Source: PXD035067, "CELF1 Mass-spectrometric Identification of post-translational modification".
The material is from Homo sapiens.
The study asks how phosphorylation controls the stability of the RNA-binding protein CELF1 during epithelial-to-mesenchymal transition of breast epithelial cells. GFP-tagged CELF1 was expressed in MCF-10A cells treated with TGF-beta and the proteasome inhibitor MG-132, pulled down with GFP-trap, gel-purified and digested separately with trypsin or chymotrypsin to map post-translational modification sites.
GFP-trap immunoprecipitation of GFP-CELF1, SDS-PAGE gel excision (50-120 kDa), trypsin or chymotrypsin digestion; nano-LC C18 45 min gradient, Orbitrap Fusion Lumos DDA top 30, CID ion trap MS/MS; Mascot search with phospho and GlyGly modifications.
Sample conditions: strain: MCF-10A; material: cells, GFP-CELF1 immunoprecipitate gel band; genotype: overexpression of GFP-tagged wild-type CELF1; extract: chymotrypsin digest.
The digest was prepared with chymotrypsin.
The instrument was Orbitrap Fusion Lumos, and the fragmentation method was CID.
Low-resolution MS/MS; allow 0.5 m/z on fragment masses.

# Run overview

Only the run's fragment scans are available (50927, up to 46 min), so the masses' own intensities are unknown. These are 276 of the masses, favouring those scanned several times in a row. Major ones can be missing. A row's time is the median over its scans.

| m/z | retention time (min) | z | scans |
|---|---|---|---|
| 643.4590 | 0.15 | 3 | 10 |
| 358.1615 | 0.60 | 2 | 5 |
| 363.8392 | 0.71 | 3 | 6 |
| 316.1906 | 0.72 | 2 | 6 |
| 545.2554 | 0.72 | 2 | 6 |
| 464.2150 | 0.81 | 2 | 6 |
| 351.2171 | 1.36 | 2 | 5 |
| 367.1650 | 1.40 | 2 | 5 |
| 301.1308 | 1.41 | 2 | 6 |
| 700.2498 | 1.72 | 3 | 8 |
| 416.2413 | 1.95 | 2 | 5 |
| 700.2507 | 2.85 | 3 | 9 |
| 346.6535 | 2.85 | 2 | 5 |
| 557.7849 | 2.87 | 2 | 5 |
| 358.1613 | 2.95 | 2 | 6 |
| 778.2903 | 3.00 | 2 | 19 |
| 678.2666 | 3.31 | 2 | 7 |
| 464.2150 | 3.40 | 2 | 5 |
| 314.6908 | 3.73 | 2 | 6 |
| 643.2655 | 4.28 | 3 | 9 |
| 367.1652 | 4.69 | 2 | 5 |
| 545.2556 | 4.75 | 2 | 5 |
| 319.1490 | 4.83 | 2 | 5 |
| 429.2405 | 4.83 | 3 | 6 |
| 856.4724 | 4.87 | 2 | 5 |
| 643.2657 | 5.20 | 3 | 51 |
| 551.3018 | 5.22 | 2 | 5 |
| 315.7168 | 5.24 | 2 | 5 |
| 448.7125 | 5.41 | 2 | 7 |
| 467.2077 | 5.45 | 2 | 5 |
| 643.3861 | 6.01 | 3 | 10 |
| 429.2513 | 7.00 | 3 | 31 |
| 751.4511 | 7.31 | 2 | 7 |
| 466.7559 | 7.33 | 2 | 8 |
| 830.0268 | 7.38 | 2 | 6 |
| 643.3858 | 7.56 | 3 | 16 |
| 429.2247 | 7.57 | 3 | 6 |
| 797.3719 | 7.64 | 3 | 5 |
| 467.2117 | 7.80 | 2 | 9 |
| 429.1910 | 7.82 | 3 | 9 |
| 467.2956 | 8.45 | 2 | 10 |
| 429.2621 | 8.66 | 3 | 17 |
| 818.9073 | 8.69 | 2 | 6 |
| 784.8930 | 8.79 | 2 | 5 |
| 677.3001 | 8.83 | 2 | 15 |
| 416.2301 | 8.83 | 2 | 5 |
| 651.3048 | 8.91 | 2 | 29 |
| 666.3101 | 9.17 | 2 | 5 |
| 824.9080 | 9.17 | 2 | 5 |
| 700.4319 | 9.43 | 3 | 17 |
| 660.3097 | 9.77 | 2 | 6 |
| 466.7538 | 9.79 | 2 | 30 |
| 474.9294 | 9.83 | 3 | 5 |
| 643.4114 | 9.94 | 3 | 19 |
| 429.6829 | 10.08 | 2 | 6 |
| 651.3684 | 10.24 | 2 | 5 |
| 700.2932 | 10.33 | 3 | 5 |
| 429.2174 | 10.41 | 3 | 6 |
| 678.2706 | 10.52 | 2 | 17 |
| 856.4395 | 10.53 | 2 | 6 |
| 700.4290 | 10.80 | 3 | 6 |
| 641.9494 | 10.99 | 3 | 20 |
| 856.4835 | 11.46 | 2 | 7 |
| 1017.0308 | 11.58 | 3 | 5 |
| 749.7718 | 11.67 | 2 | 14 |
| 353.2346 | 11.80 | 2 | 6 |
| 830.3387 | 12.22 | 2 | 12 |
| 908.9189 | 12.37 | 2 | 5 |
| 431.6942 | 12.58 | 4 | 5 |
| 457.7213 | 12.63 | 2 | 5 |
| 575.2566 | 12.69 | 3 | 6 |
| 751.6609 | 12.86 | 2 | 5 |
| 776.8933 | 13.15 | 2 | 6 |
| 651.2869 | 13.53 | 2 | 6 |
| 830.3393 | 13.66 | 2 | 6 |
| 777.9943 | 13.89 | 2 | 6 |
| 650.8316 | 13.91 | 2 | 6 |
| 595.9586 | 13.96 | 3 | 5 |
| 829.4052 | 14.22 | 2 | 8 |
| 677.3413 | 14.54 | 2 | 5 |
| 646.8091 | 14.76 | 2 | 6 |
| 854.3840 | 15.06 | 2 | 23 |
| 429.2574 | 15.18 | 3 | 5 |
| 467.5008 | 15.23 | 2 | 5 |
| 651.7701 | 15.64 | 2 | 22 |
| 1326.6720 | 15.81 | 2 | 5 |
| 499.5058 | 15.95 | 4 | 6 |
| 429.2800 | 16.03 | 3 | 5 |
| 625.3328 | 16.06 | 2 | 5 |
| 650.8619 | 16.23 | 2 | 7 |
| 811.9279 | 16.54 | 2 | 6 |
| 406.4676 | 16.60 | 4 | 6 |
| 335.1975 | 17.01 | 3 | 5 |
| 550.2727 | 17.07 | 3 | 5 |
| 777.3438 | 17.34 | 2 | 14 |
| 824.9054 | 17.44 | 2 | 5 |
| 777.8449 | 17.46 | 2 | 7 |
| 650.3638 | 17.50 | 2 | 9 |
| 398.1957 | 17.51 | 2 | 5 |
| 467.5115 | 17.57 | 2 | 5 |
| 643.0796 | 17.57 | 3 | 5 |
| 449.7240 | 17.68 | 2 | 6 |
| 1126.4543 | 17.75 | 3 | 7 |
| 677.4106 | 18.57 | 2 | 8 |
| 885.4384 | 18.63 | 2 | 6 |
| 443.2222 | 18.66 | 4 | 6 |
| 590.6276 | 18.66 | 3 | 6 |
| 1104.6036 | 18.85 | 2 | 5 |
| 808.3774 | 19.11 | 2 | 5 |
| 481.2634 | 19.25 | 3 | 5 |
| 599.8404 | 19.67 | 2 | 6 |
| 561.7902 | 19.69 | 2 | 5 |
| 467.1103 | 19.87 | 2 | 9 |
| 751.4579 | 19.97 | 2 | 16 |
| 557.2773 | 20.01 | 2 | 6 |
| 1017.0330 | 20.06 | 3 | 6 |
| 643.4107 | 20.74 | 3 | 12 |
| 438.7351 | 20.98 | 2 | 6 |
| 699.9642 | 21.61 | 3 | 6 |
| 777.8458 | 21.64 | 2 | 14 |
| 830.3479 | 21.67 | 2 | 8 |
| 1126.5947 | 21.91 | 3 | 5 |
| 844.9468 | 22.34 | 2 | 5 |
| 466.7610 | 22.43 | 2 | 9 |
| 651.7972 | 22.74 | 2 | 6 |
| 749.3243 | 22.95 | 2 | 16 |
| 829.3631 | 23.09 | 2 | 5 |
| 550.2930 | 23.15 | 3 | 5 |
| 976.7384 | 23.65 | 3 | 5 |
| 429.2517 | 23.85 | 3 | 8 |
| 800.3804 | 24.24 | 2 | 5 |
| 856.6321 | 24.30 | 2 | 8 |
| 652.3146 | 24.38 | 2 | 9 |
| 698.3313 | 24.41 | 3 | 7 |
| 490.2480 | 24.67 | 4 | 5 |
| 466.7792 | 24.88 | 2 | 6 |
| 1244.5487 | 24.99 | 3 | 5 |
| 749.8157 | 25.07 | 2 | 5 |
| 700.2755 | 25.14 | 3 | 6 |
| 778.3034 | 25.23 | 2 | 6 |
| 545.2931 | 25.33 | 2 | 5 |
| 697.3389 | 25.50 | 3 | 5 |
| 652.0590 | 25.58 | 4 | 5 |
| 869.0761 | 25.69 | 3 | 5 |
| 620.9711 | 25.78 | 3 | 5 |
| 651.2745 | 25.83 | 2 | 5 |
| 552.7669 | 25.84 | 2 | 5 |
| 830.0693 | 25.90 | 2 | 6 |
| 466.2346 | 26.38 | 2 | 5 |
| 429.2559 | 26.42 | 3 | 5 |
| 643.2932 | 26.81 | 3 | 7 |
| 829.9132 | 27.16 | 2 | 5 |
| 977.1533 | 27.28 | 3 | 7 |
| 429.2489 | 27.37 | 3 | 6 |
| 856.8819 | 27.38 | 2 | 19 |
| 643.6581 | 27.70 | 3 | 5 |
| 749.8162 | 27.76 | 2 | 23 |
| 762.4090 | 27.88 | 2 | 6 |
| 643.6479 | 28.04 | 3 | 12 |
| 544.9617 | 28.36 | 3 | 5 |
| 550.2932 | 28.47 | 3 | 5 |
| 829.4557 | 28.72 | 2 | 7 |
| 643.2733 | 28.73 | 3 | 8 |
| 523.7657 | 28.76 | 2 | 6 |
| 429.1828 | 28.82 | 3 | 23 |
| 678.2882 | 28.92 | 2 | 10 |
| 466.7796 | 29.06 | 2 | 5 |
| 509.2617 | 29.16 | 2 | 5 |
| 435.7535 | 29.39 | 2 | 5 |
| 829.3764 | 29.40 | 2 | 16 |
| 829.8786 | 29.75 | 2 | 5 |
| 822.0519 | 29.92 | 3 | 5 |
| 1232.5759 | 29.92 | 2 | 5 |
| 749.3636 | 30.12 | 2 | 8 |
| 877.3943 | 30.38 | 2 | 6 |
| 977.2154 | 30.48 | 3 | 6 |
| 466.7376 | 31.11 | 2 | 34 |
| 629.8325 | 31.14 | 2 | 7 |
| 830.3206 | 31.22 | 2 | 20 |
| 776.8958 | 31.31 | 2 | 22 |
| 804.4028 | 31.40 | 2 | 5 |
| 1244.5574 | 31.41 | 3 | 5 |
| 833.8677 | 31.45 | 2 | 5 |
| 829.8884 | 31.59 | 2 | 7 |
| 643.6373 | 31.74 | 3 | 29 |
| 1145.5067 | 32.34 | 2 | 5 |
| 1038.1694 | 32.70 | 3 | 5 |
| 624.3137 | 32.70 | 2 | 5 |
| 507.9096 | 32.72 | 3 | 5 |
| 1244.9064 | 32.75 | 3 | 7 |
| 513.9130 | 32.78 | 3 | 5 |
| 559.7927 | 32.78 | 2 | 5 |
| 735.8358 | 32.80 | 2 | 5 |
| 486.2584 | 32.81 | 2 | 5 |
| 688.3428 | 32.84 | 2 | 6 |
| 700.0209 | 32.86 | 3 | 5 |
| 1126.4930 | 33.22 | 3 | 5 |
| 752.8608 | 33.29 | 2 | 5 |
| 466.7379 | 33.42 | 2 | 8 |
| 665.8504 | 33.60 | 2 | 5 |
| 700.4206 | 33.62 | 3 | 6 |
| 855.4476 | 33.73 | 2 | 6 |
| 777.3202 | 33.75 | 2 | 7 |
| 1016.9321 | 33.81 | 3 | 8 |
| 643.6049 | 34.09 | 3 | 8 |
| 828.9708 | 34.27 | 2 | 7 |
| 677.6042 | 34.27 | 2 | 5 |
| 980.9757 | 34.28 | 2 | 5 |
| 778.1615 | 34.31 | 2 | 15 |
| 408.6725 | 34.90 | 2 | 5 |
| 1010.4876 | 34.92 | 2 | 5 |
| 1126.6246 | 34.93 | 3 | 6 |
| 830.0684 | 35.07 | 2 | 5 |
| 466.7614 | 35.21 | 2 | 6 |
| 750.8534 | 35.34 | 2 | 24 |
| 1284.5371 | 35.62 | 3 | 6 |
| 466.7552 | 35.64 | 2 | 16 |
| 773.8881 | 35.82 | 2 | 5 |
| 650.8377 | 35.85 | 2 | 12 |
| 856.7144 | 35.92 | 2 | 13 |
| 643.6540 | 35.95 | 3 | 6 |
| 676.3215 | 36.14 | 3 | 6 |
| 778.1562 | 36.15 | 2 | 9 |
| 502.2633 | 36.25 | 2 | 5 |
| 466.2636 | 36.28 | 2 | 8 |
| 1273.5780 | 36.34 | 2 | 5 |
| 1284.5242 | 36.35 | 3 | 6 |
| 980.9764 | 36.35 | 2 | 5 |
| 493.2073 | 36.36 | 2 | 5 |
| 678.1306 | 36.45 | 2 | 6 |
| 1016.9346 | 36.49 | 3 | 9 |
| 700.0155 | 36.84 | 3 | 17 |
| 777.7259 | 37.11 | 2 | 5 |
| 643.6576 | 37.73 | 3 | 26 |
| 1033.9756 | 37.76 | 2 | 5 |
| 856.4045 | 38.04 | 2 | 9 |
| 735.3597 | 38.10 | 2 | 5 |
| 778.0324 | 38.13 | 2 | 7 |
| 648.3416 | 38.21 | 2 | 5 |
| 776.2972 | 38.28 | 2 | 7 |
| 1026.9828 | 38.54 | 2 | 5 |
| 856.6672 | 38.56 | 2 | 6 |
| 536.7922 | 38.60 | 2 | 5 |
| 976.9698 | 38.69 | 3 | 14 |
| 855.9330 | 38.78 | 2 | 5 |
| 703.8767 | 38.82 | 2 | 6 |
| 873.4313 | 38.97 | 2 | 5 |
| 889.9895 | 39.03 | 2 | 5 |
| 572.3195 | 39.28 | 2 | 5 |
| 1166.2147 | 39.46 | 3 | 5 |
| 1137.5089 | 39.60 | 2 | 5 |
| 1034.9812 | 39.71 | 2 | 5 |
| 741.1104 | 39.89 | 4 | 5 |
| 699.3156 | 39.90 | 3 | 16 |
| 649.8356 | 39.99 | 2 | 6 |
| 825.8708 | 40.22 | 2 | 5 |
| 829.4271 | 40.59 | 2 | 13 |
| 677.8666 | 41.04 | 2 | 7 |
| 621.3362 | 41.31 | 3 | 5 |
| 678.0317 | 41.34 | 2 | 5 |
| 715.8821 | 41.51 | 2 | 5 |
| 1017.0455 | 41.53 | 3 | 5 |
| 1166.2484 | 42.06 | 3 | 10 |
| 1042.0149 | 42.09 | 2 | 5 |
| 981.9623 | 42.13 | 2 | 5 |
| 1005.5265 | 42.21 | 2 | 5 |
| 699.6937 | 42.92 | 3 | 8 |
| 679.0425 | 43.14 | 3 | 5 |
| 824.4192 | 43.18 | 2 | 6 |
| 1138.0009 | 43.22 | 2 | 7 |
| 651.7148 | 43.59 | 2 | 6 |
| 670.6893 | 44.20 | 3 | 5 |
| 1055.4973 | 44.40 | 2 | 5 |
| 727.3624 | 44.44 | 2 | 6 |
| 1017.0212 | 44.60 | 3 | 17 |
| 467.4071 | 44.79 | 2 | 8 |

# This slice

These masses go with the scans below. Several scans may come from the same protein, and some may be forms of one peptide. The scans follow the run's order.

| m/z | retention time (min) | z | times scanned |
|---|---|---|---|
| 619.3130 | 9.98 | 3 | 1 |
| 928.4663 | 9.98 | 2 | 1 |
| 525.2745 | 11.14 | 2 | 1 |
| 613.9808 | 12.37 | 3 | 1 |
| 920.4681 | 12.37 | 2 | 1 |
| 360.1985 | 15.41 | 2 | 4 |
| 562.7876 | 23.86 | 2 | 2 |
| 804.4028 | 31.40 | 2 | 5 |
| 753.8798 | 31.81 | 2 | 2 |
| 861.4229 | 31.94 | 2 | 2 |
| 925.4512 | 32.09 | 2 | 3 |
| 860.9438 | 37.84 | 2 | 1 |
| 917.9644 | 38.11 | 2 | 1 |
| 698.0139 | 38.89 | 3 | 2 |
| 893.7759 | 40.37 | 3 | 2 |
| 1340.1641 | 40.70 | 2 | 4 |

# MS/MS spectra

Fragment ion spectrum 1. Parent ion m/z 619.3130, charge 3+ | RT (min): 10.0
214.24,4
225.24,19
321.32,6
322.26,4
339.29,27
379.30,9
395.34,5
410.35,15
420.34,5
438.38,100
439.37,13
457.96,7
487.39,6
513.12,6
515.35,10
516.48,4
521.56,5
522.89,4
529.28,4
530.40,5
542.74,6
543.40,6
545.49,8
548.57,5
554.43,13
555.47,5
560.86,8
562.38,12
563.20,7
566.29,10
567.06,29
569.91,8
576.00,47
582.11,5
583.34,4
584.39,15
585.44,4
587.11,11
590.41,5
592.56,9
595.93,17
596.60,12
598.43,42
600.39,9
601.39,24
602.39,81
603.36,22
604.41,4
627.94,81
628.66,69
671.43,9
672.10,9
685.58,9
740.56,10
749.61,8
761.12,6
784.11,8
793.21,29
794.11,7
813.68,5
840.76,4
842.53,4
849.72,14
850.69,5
Top hit: SALSKDPNEKRDHM[Oxidation]VL
Match probability: 99%
Peaks accounted for:
  487.39 b5
  515.35 y4
  516.48 y4 M+1
  576.00 b15 3+
  584.39 b6-H2O or y15-H2O 3+
  602.39 b6
  603.36 b6 M+1
  627.94 y10 2+
  671.43 b12 2+ or a7
  685.58 y11 2+
  749.61 y12 2+
  793.21 y13 2+
  849.72 y14 2+

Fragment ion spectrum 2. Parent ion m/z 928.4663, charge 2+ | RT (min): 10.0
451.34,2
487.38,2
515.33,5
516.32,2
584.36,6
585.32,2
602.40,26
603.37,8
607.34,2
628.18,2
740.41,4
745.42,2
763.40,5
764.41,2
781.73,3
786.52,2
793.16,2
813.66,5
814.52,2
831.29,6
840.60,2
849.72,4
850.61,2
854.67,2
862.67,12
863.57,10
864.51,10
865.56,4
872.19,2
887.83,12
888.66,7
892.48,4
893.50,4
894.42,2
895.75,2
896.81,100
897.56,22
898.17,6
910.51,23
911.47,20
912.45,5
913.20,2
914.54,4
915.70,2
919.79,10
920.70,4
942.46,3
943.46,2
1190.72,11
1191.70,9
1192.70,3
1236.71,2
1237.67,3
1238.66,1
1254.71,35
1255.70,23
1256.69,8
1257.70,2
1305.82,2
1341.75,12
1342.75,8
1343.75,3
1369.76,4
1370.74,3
The same neutral mass as scan 1, at another charge and at about the same time. Shared peaks include that scan's b5, b6, y4, y13 2+ and y14 2+.
Top hit: SALSKDPNEKRDHM[Oxidation]VL
Match probability: 99%
Peaks accounted for:
  487.38 b5
  515.33 y4
  516.32 y4 M+1
  584.36 b6-H2O
  602.40 b6
  603.37 b6 M+1
  793.16 y13 2+
  849.72 y14 2+
  914.54 y7
  915.70 y7 M+1
  919.79 precursor-H2O 2+
  942.46 b9
  943.46 b9 M+1
  1236.71 y10-H2O
  1237.67 y10-NH3
  1238.66 y10-NH3 M+1
  1254.71 y10
  1255.70 y10 M+1
  1341.75 b12
  1342.75 b12 M+1
  1369.76 y11
  1370.74 y11 M+1

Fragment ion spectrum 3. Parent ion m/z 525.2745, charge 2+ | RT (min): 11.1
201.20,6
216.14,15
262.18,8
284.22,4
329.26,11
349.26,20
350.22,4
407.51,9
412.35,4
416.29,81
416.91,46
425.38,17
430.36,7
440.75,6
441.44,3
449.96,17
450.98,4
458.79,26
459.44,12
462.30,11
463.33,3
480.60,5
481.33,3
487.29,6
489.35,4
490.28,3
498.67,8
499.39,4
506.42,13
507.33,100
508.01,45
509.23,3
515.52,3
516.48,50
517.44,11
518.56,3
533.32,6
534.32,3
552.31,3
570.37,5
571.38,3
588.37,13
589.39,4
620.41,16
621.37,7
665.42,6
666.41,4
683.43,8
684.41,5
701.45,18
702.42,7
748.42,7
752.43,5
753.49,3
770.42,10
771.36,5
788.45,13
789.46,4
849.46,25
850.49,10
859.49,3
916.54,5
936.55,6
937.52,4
Top hit: LSTQSALSKD
Match probability: 99%
Peaks accounted for:
  201.20 b2
  262.18 y2
  284.22 b3-H2O
  349.26 y3
  350.22 y3 M+1
  412.35 b4-H2O
  416.29 y8-H2O 2+
  425.38 y8 2+
  430.36 b4
  458.79 b9 2+
  462.30 y4
  463.33 y4 M+1
  489.35 a5
  499.39 b5-H2O
  516.48 precursor-H2O 2+
  533.32 y5
  570.37 b6-H2O
  588.37 b6
  589.39 b6 M+1
  620.41 y6
  621.37 y6 M+1
  683.43 b7-H2O
  701.45 b7
  702.42 b7 M+1
  748.42 y7
  770.42 b8-H2O
  788.45 b8
  789.46 b8 M+1
  849.46 y8
  850.49 y8 M+1
  916.54 b9
  936.55 y9
  937.52 y9 M+1

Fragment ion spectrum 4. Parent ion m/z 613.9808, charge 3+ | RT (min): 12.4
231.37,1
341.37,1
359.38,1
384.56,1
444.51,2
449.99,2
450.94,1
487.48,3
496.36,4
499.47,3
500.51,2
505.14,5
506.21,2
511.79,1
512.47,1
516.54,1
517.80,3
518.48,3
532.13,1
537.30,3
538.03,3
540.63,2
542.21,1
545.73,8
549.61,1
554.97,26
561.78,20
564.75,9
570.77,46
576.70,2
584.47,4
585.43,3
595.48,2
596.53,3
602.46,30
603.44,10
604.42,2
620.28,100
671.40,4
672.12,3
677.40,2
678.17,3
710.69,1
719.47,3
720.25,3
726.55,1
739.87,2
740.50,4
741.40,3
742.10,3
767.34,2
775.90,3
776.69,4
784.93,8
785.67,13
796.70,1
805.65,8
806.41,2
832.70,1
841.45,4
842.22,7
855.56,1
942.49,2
Relative to scan 1, this peptide measures about 16.00 Da lighter. Shared peaks include scan 1's b5 and b6. Moved by the same mass, divided by the ion's charge: that scan's y10 2+ to 620.28, y11 2+ to 677.40, y13 2+ to 784.93, y14 2+ to 841.45.
Top hit: SALSKDPNEKRDHMVL
Match probability: 99%
Peaks accounted for:
  487.48 b5
  602.46 b6
  603.44 b6 M+1
  620.28 y10 2+
  677.40 y11 2+
  784.93 y13 2+
  805.65 b14 2+
  841.45 y14 2+

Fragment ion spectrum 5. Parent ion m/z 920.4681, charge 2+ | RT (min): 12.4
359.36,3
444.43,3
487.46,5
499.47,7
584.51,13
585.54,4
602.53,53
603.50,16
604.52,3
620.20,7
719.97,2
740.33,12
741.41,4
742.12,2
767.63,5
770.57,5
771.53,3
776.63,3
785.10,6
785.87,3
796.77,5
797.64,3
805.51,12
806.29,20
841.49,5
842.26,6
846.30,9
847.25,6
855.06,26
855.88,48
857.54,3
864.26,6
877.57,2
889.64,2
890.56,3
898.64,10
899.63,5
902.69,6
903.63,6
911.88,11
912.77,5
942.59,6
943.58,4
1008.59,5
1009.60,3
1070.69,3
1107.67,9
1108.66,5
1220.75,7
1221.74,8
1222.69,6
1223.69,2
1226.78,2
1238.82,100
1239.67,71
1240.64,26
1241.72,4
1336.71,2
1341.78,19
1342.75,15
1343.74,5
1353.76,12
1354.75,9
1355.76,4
Same neutral mass as scan 4, at another charge and at about the same time. Shared peaks include scan 4's b5, b6, b14 2+ and y13 2+.
Top hit: SALSKDPNEKRDHMVL
Match probability: 99%
Peaks accounted for:
  359.36 b4
  487.46 b5
  499.47 y4
  584.51 b6-H2O
  602.53 b6
  603.50 b6 M+1
  740.33 b13 2+
  770.57 y6
  771.53 y6 M+1
  785.10 y13 2+
  805.51 b14 2+
  855.06 b15 2+
  898.64 y7
  899.63 y7 M+1
  911.88 precursor-H2O 2+
  942.59 b9
  943.58 b9 M+1
  1070.69 b10
  1220.75 y10-H2O
  1221.74 y10-NH3
  1222.69 y10-NH3 M+1
  1226.78 b11
  1238.82 y10
  1239.67 y10 M+1
  1336.71 y11-NH3
  1341.78 b12
  1342.75 b12 M+1
  1353.76 y11
  1354.75 y11 M+1

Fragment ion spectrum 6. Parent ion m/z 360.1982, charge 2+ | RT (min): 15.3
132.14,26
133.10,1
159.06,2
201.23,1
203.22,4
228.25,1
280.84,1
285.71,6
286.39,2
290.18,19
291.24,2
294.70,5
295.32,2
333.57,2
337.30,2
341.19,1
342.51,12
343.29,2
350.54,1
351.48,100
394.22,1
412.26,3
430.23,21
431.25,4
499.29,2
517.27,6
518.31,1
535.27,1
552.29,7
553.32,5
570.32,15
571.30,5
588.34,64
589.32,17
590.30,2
Relative to scan 3, this peptide measures about 330.15 Da lighter. Shared peaks include that scan's b4 and b6. Shifted by that mass: that scan's y4 to 132.14 (y1 here), y5 to 203.22 (y2 here), y6 to 290.18 (y3 here).
Top hit: LSTQSAL
Match probability: 99%
Peaks accounted for:
  132.14 y1
  203.22 y2
  290.18 y3
  351.48 precursor-H2O 2+
  412.26 b4-H2O
  430.23 b4
  431.25 b4 M+1
  499.29 b5-H2O
  517.27 b5
  518.31 b5 M+1
  570.32 b6-H2O
  588.34 b6

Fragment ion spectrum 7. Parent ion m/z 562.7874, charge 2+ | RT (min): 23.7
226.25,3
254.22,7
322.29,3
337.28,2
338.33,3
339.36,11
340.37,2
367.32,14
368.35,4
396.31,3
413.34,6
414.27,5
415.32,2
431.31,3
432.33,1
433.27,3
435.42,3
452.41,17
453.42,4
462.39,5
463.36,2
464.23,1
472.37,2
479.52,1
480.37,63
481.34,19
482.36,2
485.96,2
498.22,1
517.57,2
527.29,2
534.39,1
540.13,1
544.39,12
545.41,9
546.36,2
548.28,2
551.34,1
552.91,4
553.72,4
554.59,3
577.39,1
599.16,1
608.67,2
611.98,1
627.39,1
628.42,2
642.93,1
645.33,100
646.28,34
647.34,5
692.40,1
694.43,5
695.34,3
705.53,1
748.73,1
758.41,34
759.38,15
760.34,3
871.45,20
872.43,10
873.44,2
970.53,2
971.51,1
Top hit: GPVLLPDNHY
Match probability: 99%
Peaks accounted for:
  226.25 a3
  254.22 b3
  339.36 a4
  367.32 b4
  368.35 b4 M+1
  433.27 y3
  452.41 a5
  462.39 b5-H2O
  463.36 b5-H2O M+1
  480.37 b5
  481.34 b5 M+1
  645.33 y5
  646.28 y5 M+1
  758.41 y6
  759.38 y6 M+1
  871.45 y7
  872.43 y7 M+1
  970.53 y8
  971.51 y8 M+1

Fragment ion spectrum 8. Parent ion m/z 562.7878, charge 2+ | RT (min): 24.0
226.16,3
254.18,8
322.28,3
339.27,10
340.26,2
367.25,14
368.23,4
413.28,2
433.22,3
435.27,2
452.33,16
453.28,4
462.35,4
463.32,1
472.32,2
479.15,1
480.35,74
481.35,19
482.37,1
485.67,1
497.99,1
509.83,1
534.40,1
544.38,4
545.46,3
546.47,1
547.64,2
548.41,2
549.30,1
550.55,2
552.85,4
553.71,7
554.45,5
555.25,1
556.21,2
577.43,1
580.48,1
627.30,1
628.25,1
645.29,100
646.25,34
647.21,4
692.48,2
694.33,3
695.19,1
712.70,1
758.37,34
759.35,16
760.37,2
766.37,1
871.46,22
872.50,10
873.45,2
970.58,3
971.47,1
The same precursor as scan 7 and at about the same time. The peaks in common include that scan's b3, b4, b5, y3, y5, y6, y7 and y8.
Top hit: GPVLLPDNHY
Match probability: 99%
Peaks accounted for:
  226.16 a3
  254.18 b3
  339.27 a4
  367.25 b4
  368.23 b4 M+1
  433.22 y3
  452.33 a5
  462.35 b5-H2O
  463.32 b5-H2O M+1
  472.32 b9 2+
  480.35 b5
  481.35 b5 M+1
  645.29 y5
  646.25 y5 M+1
  758.37 y6
  759.35 y6 M+1
  871.46 y7
  872.50 y7 M+1
  970.58 y8
  971.47 y8 M+1

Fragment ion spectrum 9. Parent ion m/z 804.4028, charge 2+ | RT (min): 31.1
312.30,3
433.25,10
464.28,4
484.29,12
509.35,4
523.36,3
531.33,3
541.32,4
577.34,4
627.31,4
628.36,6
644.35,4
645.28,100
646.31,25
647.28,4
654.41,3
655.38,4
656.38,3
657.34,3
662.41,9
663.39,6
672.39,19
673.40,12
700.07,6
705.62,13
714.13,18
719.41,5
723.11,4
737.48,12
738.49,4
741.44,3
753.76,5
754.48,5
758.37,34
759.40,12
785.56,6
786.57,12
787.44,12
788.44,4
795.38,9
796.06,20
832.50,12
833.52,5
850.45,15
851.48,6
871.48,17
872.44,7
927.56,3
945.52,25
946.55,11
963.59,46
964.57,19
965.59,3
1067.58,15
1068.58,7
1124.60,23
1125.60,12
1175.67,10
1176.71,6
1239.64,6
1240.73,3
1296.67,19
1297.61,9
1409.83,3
Compared with scan 8, the neutral mass is about 483.23 Da heavier. Shared peaks include that scan's y3, y5, y6 and y7. Moved by the same mass, divided by the ion's charge: scan 8's b3 to 737.48 (b8 here), b4 to 850.45 (b9 here), b5 to 963.59 (b10 here), b9 2+ to 714.13 (b14 2+ here).
Top hit: TPIGDGPVLLPDNHY
Match probability: 99%
Peaks accounted for:
  312.30 b3
  433.25 y3
  484.29 b5
  523.36 b6-H2O
  541.32 b6
  627.31 y5-H2O
  628.36 y5-NH3
  645.28 y5
  646.31 y5 M+1
  705.62 y13 2+
  714.13 b14 2+
  719.41 b8-H2O
  737.48 b8
  738.49 b8 M+1
  741.44 y6-NH3
  758.37 y6
  759.40 y6 M+1
  795.38 precursor-H2O 2+
  832.50 b9-H2O
  850.45 b9
  851.48 b9 M+1
  871.48 y7
  872.44 y7 M+1
  945.52 b10-H2O
  946.55 b10-H2O M+1
  963.59 b10
  964.57 b10 M+1
  1067.58 y9
  1068.58 y9 M+1
  1124.60 y10
  1125.60 y10 M+1
  1175.67 b12
  1176.71 b12 M+1
  1239.64 y11
  1240.73 y11 M+1
  1296.67 y12
  1297.61 y12 M+1

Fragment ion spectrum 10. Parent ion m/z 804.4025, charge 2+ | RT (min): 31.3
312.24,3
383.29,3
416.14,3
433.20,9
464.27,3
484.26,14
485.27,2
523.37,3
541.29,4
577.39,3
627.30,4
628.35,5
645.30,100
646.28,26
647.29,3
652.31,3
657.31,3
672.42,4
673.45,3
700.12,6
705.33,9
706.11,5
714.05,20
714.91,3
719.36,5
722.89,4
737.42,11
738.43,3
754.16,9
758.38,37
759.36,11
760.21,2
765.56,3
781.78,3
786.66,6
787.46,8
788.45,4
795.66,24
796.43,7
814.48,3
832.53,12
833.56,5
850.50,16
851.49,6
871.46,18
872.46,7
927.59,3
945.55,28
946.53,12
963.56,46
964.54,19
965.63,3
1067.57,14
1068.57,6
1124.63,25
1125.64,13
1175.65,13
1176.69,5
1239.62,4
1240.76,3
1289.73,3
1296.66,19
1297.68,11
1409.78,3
The same precursor as scan 9 and at about the same time. Recurring here: that scan's y5, y6, y7, y9, y10, y11, y12 and y13 2+.
Top hit: TPIGDGPVLLPDNHY
Match probability: 99%
Peaks accounted for:
  312.24 b3
  416.14 y3-NH3
  433.20 y3
  484.26 b5
  485.27 b5 M+1
  523.37 b6-H2O
  541.29 b6
  627.30 y5-H2O
  628.35 y5-NH3
  645.30 y5
  646.28 y5 M+1
  705.33 y13 2+
  714.05 b14 2+
  719.36 b8-H2O
  737.42 b8
  738.43 b8 M+1
  754.16 y14 2+
  758.38 y6
  759.36 y6 M+1
  795.66 precursor-H2O 2+
  832.53 b9-H2O
  833.56 b9-H2O M+1
  850.50 b9
  851.49 b9 M+1
  871.46 y7
  872.46 y7 M+1
  945.55 b10-H2O
  946.53 b10-H2O M+1
  963.56 b10
  964.54 b10 M+1
  1067.57 y9
  1068.57 y9 M+1
  1124.63 y10
  1125.64 y10 M+1
  1175.65 b12
  1176.69 b12 M+1
  1239.62 y11
  1240.76 y11 M+1
  1289.73 b13
  1296.66 y12
  1297.68 y12 M+1

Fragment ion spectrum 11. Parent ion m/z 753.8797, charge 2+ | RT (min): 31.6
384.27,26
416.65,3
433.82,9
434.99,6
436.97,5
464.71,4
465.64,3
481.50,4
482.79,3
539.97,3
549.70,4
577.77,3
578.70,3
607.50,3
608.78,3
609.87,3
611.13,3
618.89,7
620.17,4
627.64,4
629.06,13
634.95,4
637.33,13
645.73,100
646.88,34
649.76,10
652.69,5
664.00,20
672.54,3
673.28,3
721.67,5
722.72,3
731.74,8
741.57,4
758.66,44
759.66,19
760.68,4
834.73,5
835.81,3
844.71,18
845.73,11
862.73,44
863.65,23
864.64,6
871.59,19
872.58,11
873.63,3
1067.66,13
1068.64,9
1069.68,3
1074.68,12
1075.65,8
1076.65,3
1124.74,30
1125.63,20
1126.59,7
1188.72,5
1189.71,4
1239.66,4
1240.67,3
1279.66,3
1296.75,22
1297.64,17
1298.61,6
Against scan 10, this peptide measures about 101.05 Da lighter. Recurring here: scan 10's y6, y7, y9, y10, y11 and y12. Moved by the same mass: that scan's b10 to 862.73 (b9 here), b12 to 1074.68 (b11 here), b13 to 1188.72 (b12 here).
Top hit: PIGDGPVLLPDNHY
Match probability: 99%
Peaks accounted for:
  758.66 y6
  759.66 y6 M+1
  844.71 b9-H2O
  845.73 b9-H2O M+1
  862.73 b9
  863.65 b9 M+1
  871.59 y7
  872.58 y7 M+1
  1067.66 y9
  1068.64 y9 M+1
  1074.68 b11
  1075.65 b11 M+1
  1124.74 y10
  1125.63 y10 M+1
  1188.72 b12
  1189.71 b12 M+1
  1239.66 y11
  1240.67 y11 M+1
  1279.66 y12-NH3
  1296.75 y12
  1297.64 y12 M+1

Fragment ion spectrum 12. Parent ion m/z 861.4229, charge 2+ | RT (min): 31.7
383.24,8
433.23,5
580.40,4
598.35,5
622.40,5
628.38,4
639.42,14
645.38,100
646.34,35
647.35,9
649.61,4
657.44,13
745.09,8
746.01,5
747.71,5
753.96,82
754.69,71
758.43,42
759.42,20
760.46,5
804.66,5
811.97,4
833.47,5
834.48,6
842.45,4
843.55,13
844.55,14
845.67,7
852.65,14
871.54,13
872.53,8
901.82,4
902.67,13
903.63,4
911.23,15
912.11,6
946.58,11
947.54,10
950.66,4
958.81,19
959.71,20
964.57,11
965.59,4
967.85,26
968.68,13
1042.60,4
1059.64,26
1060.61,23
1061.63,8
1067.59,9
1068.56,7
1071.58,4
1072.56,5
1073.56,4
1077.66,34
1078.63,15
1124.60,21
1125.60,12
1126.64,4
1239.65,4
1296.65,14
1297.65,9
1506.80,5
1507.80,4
Compared with scan 9, the neutral mass is about 114.04 Da heavier. Shared peaks include scan 9's y3, y5, y6, y7, y9, y10, y11 and y12. Shifted by that mass: scan 9's b5 to 598.35 (b6 here), b9 to 964.57 (b10 here), b10 to 1077.66 (b11 here).
Top hit: NTPIGDGPVLLPDNHY
Match probability: 99%
Peaks accounted for:
  433.23 y3
  580.40 b6-H2O
  598.35 b6
  628.38 y5-NH3
  645.38 y5
  646.34 y5 M+1
  753.96 y14 2+
  758.43 y6
  759.42 y6 M+1
  804.66 y15 2+
  833.47 b9-H2O
  834.48 b9-NH3
  852.65 precursor-H2O 2+
  871.54 y7
  872.53 y7 M+1
  946.58 b10-H2O
  964.57 b10
  965.59 b10 M+1
  1059.64 b11-H2O
  1067.59 y9
  1068.56 y9 M+1
  1077.66 b11
  1078.63 b11 M+1
  1124.60 y10
  1125.60 y10 M+1
  1239.65 y11
  1296.65 y12
  1297.65 y12 M+1
  1506.80 y14
  1507.80 y14 M+1

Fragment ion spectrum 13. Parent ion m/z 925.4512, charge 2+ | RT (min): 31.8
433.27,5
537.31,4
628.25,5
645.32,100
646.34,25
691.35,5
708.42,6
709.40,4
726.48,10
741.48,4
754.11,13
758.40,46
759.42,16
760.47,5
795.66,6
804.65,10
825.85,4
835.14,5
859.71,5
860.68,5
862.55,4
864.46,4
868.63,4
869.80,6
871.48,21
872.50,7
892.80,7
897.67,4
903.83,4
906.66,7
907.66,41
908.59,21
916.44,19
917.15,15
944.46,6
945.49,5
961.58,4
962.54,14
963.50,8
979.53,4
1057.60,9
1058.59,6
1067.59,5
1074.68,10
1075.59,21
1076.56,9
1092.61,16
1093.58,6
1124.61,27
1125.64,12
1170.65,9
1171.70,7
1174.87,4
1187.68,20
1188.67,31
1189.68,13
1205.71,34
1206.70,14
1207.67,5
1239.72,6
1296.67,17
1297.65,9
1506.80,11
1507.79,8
Compared with scan 12, this peptide measures about 128.06 Da heavier. Shared peaks include scan 12's y7, y9, y10, y11, y12, y14, y14 2+ and y15 2+. Shifted by that mass: scan 12's b6 to 726.48 (b7 here), b10 to 1092.61 (b11 here), b11 to 1205.71 (b12 here).
Top hit: QNTPIGDGPVLLPDNHY
Match probability: 99%
Peaks accounted for:
  433.27 y3
  537.31 b5-NH3
  628.25 y5-NH3
  645.32 y5
  646.34 y5 M+1
  708.42 b7-H2O
  726.48 b7
  754.11 y14 2+
  758.40 y6
  759.42 y6 M+1
  804.65 y15 2+
  862.55 b9-H2O
  871.48 y7
  872.50 y7 M+1
  916.44 precursor-H2O 2+
  961.58 b10-H2O
  962.54 b10-NH3
  963.50 b10-NH3 M+1
  979.53 b10
  1067.59 y9
  1074.68 b11-H2O
  1075.59 b11-NH3
  1076.56 b11-NH3 M+1
  1092.61 b11
  1093.58 b11 M+1
  1124.61 y10
  1125.64 y10 M+1
  1187.68 b12-H2O
  1188.67 b12-NH3
  1189.68 b12-NH3 M+1
  1205.71 b12
  1206.70 b12 M+1
  1239.72 y11
  1296.67 y12
  1297.65 y12 M+1
  1506.80 y14
  1507.79 y14 M+1

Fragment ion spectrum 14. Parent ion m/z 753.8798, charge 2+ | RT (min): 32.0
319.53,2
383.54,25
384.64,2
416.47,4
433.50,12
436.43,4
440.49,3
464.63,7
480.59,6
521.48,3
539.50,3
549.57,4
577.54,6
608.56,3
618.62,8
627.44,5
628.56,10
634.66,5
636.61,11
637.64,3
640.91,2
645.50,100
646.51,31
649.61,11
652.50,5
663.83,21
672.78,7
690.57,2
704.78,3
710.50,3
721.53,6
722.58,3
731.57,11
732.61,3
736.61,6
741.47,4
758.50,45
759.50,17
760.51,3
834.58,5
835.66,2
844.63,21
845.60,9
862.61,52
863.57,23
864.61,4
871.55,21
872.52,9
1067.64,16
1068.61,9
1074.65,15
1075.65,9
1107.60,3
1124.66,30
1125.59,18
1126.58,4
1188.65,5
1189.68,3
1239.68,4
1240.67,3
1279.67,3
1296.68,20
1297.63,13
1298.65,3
Same precursor as scan 11 and at about the same time. Shared peaks include that scan's b11, b12, y6, y7, y9, y10, y11 and y12.
Top hit: PIGDGPVLLPDNHY
Match probability: 99%
Peaks accounted for:
  436.43 y7 2+
  627.44 y5-H2O
  645.50 y5
  646.51 y5 M+1
  721.53 a8
  731.57 b8-H2O
  732.61 b8-H2O M+1
  741.47 y6-NH3
  758.50 y6
  759.50 y6 M+1
  834.58 a9
  844.63 b9-H2O
  845.60 b9-H2O M+1
  862.61 b9
  863.57 b9 M+1
  871.55 y7
  872.52 y7 M+1
  1067.64 y9
  1068.61 y9 M+1
  1074.65 b11
  1075.65 b11 M+1
  1107.60 y10-NH3
  1124.66 y10
  1125.59 y10 M+1
  1188.65 b12
  1189.68 b12 M+1
  1239.68 y11
  1240.67 y11 M+1
  1279.67 y12-NH3
  1296.68 y12
  1297.63 y12 M+1

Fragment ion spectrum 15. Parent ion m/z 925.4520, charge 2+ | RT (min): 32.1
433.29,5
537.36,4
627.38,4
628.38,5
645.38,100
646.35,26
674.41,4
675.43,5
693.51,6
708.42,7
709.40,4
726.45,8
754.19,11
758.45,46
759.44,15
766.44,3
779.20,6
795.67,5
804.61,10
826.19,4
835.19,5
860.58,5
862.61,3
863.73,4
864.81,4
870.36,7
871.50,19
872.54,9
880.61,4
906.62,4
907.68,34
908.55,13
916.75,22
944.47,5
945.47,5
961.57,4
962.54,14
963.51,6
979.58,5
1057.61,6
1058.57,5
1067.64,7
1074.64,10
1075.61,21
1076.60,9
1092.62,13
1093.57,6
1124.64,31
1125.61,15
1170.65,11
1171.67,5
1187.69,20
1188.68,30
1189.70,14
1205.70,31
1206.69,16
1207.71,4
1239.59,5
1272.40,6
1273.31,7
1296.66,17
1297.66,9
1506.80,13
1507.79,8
Same precursor as scan 13 and at about the same time. Shared peaks include scan 13's y7, y9, y10, y11, y12, y14, y14 2+ and y15 2+.
Top hit: QNTPIGDGPVLLPDNHY
Match probability: 99%
Peaks accounted for:
  433.29 y3
  537.36 b5-NH3
  627.38 y5-H2O
  628.38 y5-NH3
  645.38 y5
  646.35 y5 M+1
  708.42 b7-H2O
  726.45 b7
  754.19 y14 2+
  758.45 y6
  759.44 y6 M+1
  766.44 b8-NH3
  804.61 y15 2+
  871.50 y7
  872.54 y7 M+1
  880.61 b9
  916.75 precursor-H2O 2+
  961.57 b10-H2O
  962.54 b10-NH3
  963.51 b10-NH3 M+1
  979.58 b10
  1067.64 y9
  1074.64 b11-H2O
  1075.61 b11-NH3
  1076.60 b11-NH3 M+1
  1092.62 b11
  1093.57 b11 M+1
  1124.64 y10
  1125.61 y10 M+1
  1187.69 b12-H2O
  1188.68 b12-NH3
  1189.70 b12-NH3 M+1
  1205.70 b12
  1206.69 b12 M+1
  1239.59 y11
  1296.66 y12
  1297.66 y12 M+1
  1506.80 y14
  1507.79 y14 M+1

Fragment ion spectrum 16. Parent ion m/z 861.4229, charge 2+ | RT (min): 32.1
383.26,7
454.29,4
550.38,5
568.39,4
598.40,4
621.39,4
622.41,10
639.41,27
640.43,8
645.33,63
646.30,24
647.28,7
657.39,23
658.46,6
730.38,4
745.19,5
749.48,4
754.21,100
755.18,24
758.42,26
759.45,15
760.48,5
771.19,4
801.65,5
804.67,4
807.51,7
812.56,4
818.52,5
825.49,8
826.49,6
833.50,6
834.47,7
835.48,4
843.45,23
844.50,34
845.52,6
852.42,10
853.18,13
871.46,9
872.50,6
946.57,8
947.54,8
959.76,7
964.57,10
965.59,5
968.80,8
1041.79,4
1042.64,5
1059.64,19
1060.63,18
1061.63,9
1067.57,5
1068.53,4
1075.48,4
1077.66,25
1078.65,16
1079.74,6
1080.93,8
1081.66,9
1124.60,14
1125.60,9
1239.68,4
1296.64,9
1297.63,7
Same precursor as scan 12 and at about the same time. The peaks in common include that scan's y5, y6, y7, y9, y10, y11, y12 and y14 2+.
Top hit: NTPIGDGPVLLPDNHY
Match probability: 99%
Peaks accounted for:
  598.40 b6
  645.33 y5
  646.30 y5 M+1
  754.21 y14 2+
  758.42 y6
  759.45 y6 M+1
  833.50 b9-H2O
  834.47 b9-NH3
  835.48 b9-NH3 M+1
  852.42 precursor-H2O 2+
  871.46 y7
  872.50 y7 M+1
  946.57 b10-H2O
  964.57 b10
  965.59 b10 M+1
  1059.64 b11-H2O
  1067.57 y9
  1068.53 y9 M+1
  1077.66 b11
  1078.65 b11 M+1
  1124.60 y10
  1125.60 y10 M+1
  1239.68 y11
  1296.64 y12
  1297.63 y12 M+1

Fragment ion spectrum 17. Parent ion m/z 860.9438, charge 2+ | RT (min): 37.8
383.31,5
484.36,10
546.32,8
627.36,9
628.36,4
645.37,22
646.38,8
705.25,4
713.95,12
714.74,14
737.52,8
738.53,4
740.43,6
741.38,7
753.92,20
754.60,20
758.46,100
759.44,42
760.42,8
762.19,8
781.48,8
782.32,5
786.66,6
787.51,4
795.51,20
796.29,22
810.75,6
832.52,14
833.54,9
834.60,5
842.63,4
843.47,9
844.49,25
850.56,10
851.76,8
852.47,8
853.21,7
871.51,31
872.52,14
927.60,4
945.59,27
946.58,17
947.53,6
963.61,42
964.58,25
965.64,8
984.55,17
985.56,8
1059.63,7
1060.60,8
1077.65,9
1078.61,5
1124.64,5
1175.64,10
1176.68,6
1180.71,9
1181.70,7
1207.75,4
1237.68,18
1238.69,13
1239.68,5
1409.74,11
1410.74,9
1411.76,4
Compared with scan 9, this peptide measures about 113.08 Da heavier. Shared peaks include scan 9's b5, b8, b9, b10, b12 and b14 2+. Shifted by that mass: scan 9's y3 to 546.32 (y4 here), y5 to 758.46 (y6 here), y6 to 871.51 (y7 here), y7 to 984.55 (y8 here), y9 to 1180.71 (y10 here).
Top hit: TPIGDGPVLLPDNHYL
Match probability: 99%
Peaks accounted for:
  484.36 b5
  546.32 y4
  713.95 b14 2+
  737.52 b8
  738.53 b8 M+1
  740.43 y6-H2O
  741.38 y6-NH3
  758.46 y6
  759.44 y6 M+1
  762.19 y14 2+
  795.51 b15 2+
  832.52 b9-H2O
  833.54 b9-H2O M+1
  850.56 b9
  871.51 y7
  872.52 y7 M+1
  945.59 b10-H2O
  946.58 b10-H2O M+1
  963.61 b10
  964.58 b10 M+1
  984.55 y8
  985.56 y8 M+1
  1060.60 b11
  1175.64 b12
  1176.68 b12 M+1
  1180.71 y10
  1181.70 y10 M+1
  1237.68 y11
  1238.69 y11 M+1
  1409.74 y13
  1410.74 y13 M+1

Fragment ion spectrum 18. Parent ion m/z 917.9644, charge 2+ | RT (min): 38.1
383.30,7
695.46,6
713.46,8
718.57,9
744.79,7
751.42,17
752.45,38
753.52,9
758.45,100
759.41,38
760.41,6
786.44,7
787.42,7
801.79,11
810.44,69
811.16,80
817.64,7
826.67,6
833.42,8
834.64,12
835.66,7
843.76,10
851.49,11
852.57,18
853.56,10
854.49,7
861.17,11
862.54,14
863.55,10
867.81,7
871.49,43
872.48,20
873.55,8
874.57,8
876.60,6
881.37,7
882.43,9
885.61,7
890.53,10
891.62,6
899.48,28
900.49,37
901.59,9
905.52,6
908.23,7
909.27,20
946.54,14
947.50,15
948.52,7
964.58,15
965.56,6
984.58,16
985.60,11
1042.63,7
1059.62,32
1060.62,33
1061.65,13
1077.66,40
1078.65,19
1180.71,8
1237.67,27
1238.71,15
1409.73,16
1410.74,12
Relative to scan 12, the neutral mass is about 113.08 Da heavier. The peaks in common include scan 12's b10 and b11. Shifted by that mass: scan 12's y5 to 758.45 (y6 here), y6 to 871.49 (y7 here), y7 to 984.58 (y8 here), y9 to 1180.71 (y10 here), y10 to 1237.67 (y11 here).
Top hit: NTPIGDGPVLLPDNHYL
Match probability: 99%
Peaks accounted for:
  752.45 b8
  753.52 b8 M+1
  758.45 y6
  759.41 y6 M+1
  810.44 y15 2+
  833.42 b9-H2O
  851.49 b9
  861.17 y16 2+
  871.49 y7
  872.48 y7 M+1
  909.27 precursor-H2O 2+
  946.54 b10-H2O
  947.50 b10-NH3
  948.52 b10-NH3 M+1
  964.58 b10
  965.56 b10 M+1
  984.58 y8
  985.60 y8 M+1
  1059.62 b11-H2O
  1060.62 b11-NH3
  1061.65 b11-NH3 M+1
  1077.66 b11
  1078.65 b11 M+1
  1180.71 y10
  1237.67 y11
  1238.71 y11 M+1
  1409.73 y13
  1410.74 y13 M+1

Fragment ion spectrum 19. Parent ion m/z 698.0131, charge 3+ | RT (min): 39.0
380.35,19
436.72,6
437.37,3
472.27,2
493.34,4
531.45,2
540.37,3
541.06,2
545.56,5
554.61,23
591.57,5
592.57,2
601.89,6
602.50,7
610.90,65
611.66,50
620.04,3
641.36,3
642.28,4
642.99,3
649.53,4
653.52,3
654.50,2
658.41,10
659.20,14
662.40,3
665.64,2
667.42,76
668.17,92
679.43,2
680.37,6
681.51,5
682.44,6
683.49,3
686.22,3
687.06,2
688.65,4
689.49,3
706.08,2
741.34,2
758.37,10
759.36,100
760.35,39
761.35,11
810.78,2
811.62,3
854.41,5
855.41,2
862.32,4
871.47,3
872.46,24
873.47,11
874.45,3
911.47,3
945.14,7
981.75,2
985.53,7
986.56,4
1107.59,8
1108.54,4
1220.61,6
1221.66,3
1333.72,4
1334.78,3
Top hit: QQNTPIGDGPVLLPDN[Deamidated]HYL
Match probability: 85%
Not ruled out: another sequence or form [15%]
Peaks accounted for:
  380.35 y6 2+
  436.72 y7 2+
  472.27 b4
  554.61 b11 2+
  591.57 y10 2+
  610.90 b12 2+
  620.04 y11 2+
  658.41 b13-H2O 2+
  662.40 y5
  667.42 b13 2+
  682.44 b6
  683.49 b6 M+1
  706.08 y13 2+
  741.34 y6-H2O
  759.36 y6
  760.35 y6 M+1
  872.46 y7
  873.47 y7 M+1
  911.47 b9
  985.53 y8
  986.56 y8 M+1
  1107.59 b11
  1108.54 b11 M+1
  1220.61 b12
  1333.72 b13
  1334.78 b13 M+1

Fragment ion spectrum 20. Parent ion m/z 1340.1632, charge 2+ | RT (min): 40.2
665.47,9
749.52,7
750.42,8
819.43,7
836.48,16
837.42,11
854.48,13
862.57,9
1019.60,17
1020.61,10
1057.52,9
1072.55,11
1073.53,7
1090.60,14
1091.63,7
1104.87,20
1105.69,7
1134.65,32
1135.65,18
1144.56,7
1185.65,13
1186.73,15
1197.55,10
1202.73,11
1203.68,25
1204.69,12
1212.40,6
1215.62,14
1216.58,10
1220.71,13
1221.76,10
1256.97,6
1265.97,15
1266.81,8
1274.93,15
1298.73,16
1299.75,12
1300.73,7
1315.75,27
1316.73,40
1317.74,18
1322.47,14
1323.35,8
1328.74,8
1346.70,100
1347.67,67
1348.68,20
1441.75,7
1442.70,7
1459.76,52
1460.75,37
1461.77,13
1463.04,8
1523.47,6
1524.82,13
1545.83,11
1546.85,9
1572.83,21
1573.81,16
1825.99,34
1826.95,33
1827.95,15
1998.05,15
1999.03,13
Against scan 19, this peptide measures about 587.29 Da heavier. The peaks in common include scan 19's b12. Shifted by that mass: scan 19's y6 to 1346.70 (y12 here), y7 to 1459.76 (y13 here), y8 to 1572.83 (y14 here).
Top hit: QQNTPIGDGPVLLPDN[Deamidated]HYLSTQSAL
Match probability: 60%
Not ruled out: QQNTPIGDGPVLLPDNHYLSTQ[Deamidated]SAL [20%]; another sequence or form [20%]
Same sequence; the site is what is uncertain.
Fragments explained for the first candidate:
  665.47 b6-NH3
  836.48 b8-H2O
  854.48 b8
  1019.60 y9
  1020.61 y9 M+1
  1090.60 b11-NH3
  1091.63 b11-NH3 M+1
  1104.87 y21 2+
  1134.65 y10
  1135.65 y10 M+1
  1202.73 b12-H2O
  1203.68 b12-NH3
  1204.69 b12-NH3 M+1
  1212.40 y23 2+
  1220.71 b12
  1221.76 b12 M+1
  1315.75 b13-H2O
  1316.73 b13-NH3
  1317.74 b13-NH3 M+1
  1328.74 y12-H2O
  1346.70 y12
  1347.67 y12 M+1
  1441.75 y13-H2O
  1442.70 y13-NH3
  1459.76 y13
  1460.75 y13 M+1
  1545.83 b15
  1546.85 b15 M+1
  1572.83 y14
  1573.81 y14 M+1
  1825.99 y17
  1826.95 y17 M+1
  1998.05 y19
  1999.03 y19 M+1

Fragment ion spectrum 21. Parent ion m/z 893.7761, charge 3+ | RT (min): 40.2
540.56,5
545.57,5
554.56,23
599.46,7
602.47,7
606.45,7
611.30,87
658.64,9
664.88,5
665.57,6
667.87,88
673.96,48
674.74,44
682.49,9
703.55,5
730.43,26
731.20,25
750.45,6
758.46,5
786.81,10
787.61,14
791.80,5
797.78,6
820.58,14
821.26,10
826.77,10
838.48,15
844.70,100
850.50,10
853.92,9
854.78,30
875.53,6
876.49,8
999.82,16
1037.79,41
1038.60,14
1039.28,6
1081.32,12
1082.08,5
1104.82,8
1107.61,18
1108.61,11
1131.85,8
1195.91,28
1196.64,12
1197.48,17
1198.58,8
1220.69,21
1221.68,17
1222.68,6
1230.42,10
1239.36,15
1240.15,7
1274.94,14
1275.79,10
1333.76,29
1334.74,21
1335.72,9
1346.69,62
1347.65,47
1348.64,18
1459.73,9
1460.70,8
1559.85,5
Compared with scan 19, the neutral mass is about 587.29 Da heavier. Shared peaks include scan 19's b6, b11, b12, b12 2+ and b13. Moved by the same mass, divided by the ion's charge: scan 19's y6 to 1346.69 (y12 here), y6 2+ to 673.96 (y12 2+ here), y7 to 1459.73 (y13 here), y7 2+ to 730.43 (y13 2+ here), y13 2+ to 999.82 (y19 2+ here).
Top hit: QQNTPIGDGPVLLPDN[Deamidated]HYLSTQSAL
Match probability: 90%
Peaks accounted for:
  606.45 y6
  611.30 b12 2+
  658.64 b13-H2O 2+
  664.88 y12-H2O 2+
  673.96 y12 2+
  682.49 b6
  730.43 y13 2+
  786.81 y14 2+
  999.82 y19 2+
  1037.79 b19 2+
  1081.32 b20 2+
  1104.82 y21 2+
  1107.61 b11
  1108.61 b11 M+1
  1131.85 b21 2+
  1195.91 b22 2+
  1220.69 b12
  1221.68 b12 M+1
  1239.36 b23 2+
  1274.94 b24 2+
  1333.76 b13
  1334.74 b13 M+1
  1346.69 y12
  1347.65 y12 M+1
  1459.73 y13
  1460.70 y13 M+1

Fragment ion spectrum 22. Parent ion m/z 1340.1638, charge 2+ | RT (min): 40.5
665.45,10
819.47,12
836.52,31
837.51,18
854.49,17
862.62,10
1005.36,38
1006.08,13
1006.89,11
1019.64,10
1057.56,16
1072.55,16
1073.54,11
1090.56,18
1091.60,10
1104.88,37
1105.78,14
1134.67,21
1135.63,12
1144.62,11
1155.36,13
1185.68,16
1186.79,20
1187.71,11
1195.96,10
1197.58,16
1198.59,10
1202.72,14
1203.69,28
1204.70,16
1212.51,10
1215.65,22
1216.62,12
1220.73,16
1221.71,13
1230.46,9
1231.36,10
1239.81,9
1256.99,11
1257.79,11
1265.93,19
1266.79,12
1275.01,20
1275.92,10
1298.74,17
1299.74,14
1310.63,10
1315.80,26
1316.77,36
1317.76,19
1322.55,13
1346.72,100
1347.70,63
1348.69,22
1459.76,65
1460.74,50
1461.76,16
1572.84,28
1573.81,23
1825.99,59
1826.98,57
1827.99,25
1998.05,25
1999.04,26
Same neutral mass as scan 21, in a different charge state and at about the same time. The peaks in common include scan 21's b12, y12, y13 and y21 2+.
Top hit: QQNTPIGDGPVLLPDN[Deamidated]HYLSTQSAL
Match probability: 85%
Not ruled out: QQNTPIGDGPVLLPDNHYLSTQ[Deamidated]SAL [5%]
Same sequence; the site is what is uncertain.
Fragments explained for the first candidate:
  665.45 b6-NH3
  836.52 y15 2+ or b8-H2O
  854.49 b8
  1019.64 y9
  1090.56 b11-NH3
  1091.60 b11-NH3 M+1
  1104.88 y21 2+
  1134.67 y10
  1135.63 y10 M+1
  1155.36 y22 2+
  1202.72 b12-H2O
  1203.69 b12-NH3
  1204.70 b12-NH3 M+1
  1220.73 b12
  1221.71 b12 M+1
  1315.80 b13-H2O
  1316.77 b13-NH3
  1317.76 b13-NH3 M+1
  1346.72 y12
  1347.70 y12 M+1
  1459.76 y13
  1460.74 y13 M+1
  1572.84 y14
  1573.81 y14 M+1
  1825.99 y17
  1826.98 y17 M+1
  1998.05 y19
  1999.04 y19 M+1

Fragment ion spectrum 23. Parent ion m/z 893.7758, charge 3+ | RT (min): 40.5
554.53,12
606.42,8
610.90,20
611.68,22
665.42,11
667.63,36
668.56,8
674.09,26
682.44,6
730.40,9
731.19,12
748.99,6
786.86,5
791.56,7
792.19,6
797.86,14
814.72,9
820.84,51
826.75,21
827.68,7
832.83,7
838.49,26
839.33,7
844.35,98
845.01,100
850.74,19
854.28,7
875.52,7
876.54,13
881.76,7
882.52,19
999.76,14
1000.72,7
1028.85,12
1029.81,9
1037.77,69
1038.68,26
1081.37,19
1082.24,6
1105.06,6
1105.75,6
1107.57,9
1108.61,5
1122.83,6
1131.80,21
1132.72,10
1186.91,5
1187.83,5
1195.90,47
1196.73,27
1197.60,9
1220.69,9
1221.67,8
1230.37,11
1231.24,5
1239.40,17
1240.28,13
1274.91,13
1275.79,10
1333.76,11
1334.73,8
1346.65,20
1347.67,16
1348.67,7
Same precursor as scan 21 and at about the same time. Shared peaks include that scan's b23 2+, b24 2+, y6, y12, y12 2+, y13 2+, y14 2+ and y19 2+.
Top hit: QQNTPIGDGPVLLPDN[Deamidated]HYLSTQSAL
Match probability: 90%
Peaks accounted for:
  606.42 y6
  610.90 b12 2+
  667.63 b13 2+
  674.09 y12 2+
  682.44 b6
  730.40 y13 2+
  786.86 y14 2+
  854.28 b8
  882.52 y8
  999.76 y19 2+
  1037.77 b19 2+
  1081.37 b20 2+
  1107.57 b11
  1108.61 b11 M+1
  1131.80 b21 2+
  1195.90 b22 2+
  1220.69 b12
  1221.67 b12 M+1
  1239.40 b23 2+
  1274.91 b24 2+
  1333.76 b13
  1334.73 b13 M+1
  1346.65 y12
  1347.67 y12 M+1

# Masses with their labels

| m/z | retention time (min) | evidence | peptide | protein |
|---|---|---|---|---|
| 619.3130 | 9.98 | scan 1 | SALSKDPNEKRDHM[Oxidation]VL | GFP |
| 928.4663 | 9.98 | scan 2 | SALSKDPNEKRDHM[Oxidation]VL | GFP |
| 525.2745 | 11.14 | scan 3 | LSTQSALSKD | GFP |
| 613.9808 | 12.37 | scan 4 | SALSKDPNEKRDHMVL | GFP |
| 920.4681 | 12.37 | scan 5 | SALSKDPNEKRDHMVL | GFP |
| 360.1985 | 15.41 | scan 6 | LSTQSAL | GFP |
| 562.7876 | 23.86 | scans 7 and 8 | GPVLLPDNHY | GFP |
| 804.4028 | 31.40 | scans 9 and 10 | TPIGDGPVLLPDNHY | GFP |
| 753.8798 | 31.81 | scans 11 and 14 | PIGDGPVLLPDNHY | GFP |
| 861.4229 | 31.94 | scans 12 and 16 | NTPIGDGPVLLPDNHY | GFP |
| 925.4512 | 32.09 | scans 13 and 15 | QNTPIGDGPVLLPDNHY | GFP |
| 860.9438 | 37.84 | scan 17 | TPIGDGPVLLPDNHYL | GFP |
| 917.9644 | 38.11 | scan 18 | NTPIGDGPVLLPDNHYL | GFP |
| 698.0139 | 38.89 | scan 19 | QQNTPIGDGPVLLPDN[Deamidated]HYL | GFP |
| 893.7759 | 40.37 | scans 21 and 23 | QQNTPIGDGPVLLPDN[Deamidated]HYLSTQSAL | GFP |
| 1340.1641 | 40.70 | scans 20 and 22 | QQNTPIGDGPVLLPDN[Deamidated]HYLSTQSAL (site uncertain) | GFP |

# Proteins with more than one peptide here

- Scans 1, 2, 3, 4, 5, 6, 7, 8, 9, 10, 11, 12, 13, 14, 15, 16, 17, 18, 19, 21, 22 and 23: 12 peptides of Green fluorescent protein (GFP, P42212, Aequorea victoria). These scans cover residues 183-220 of its 238 residues. Scan 20 may belong here too.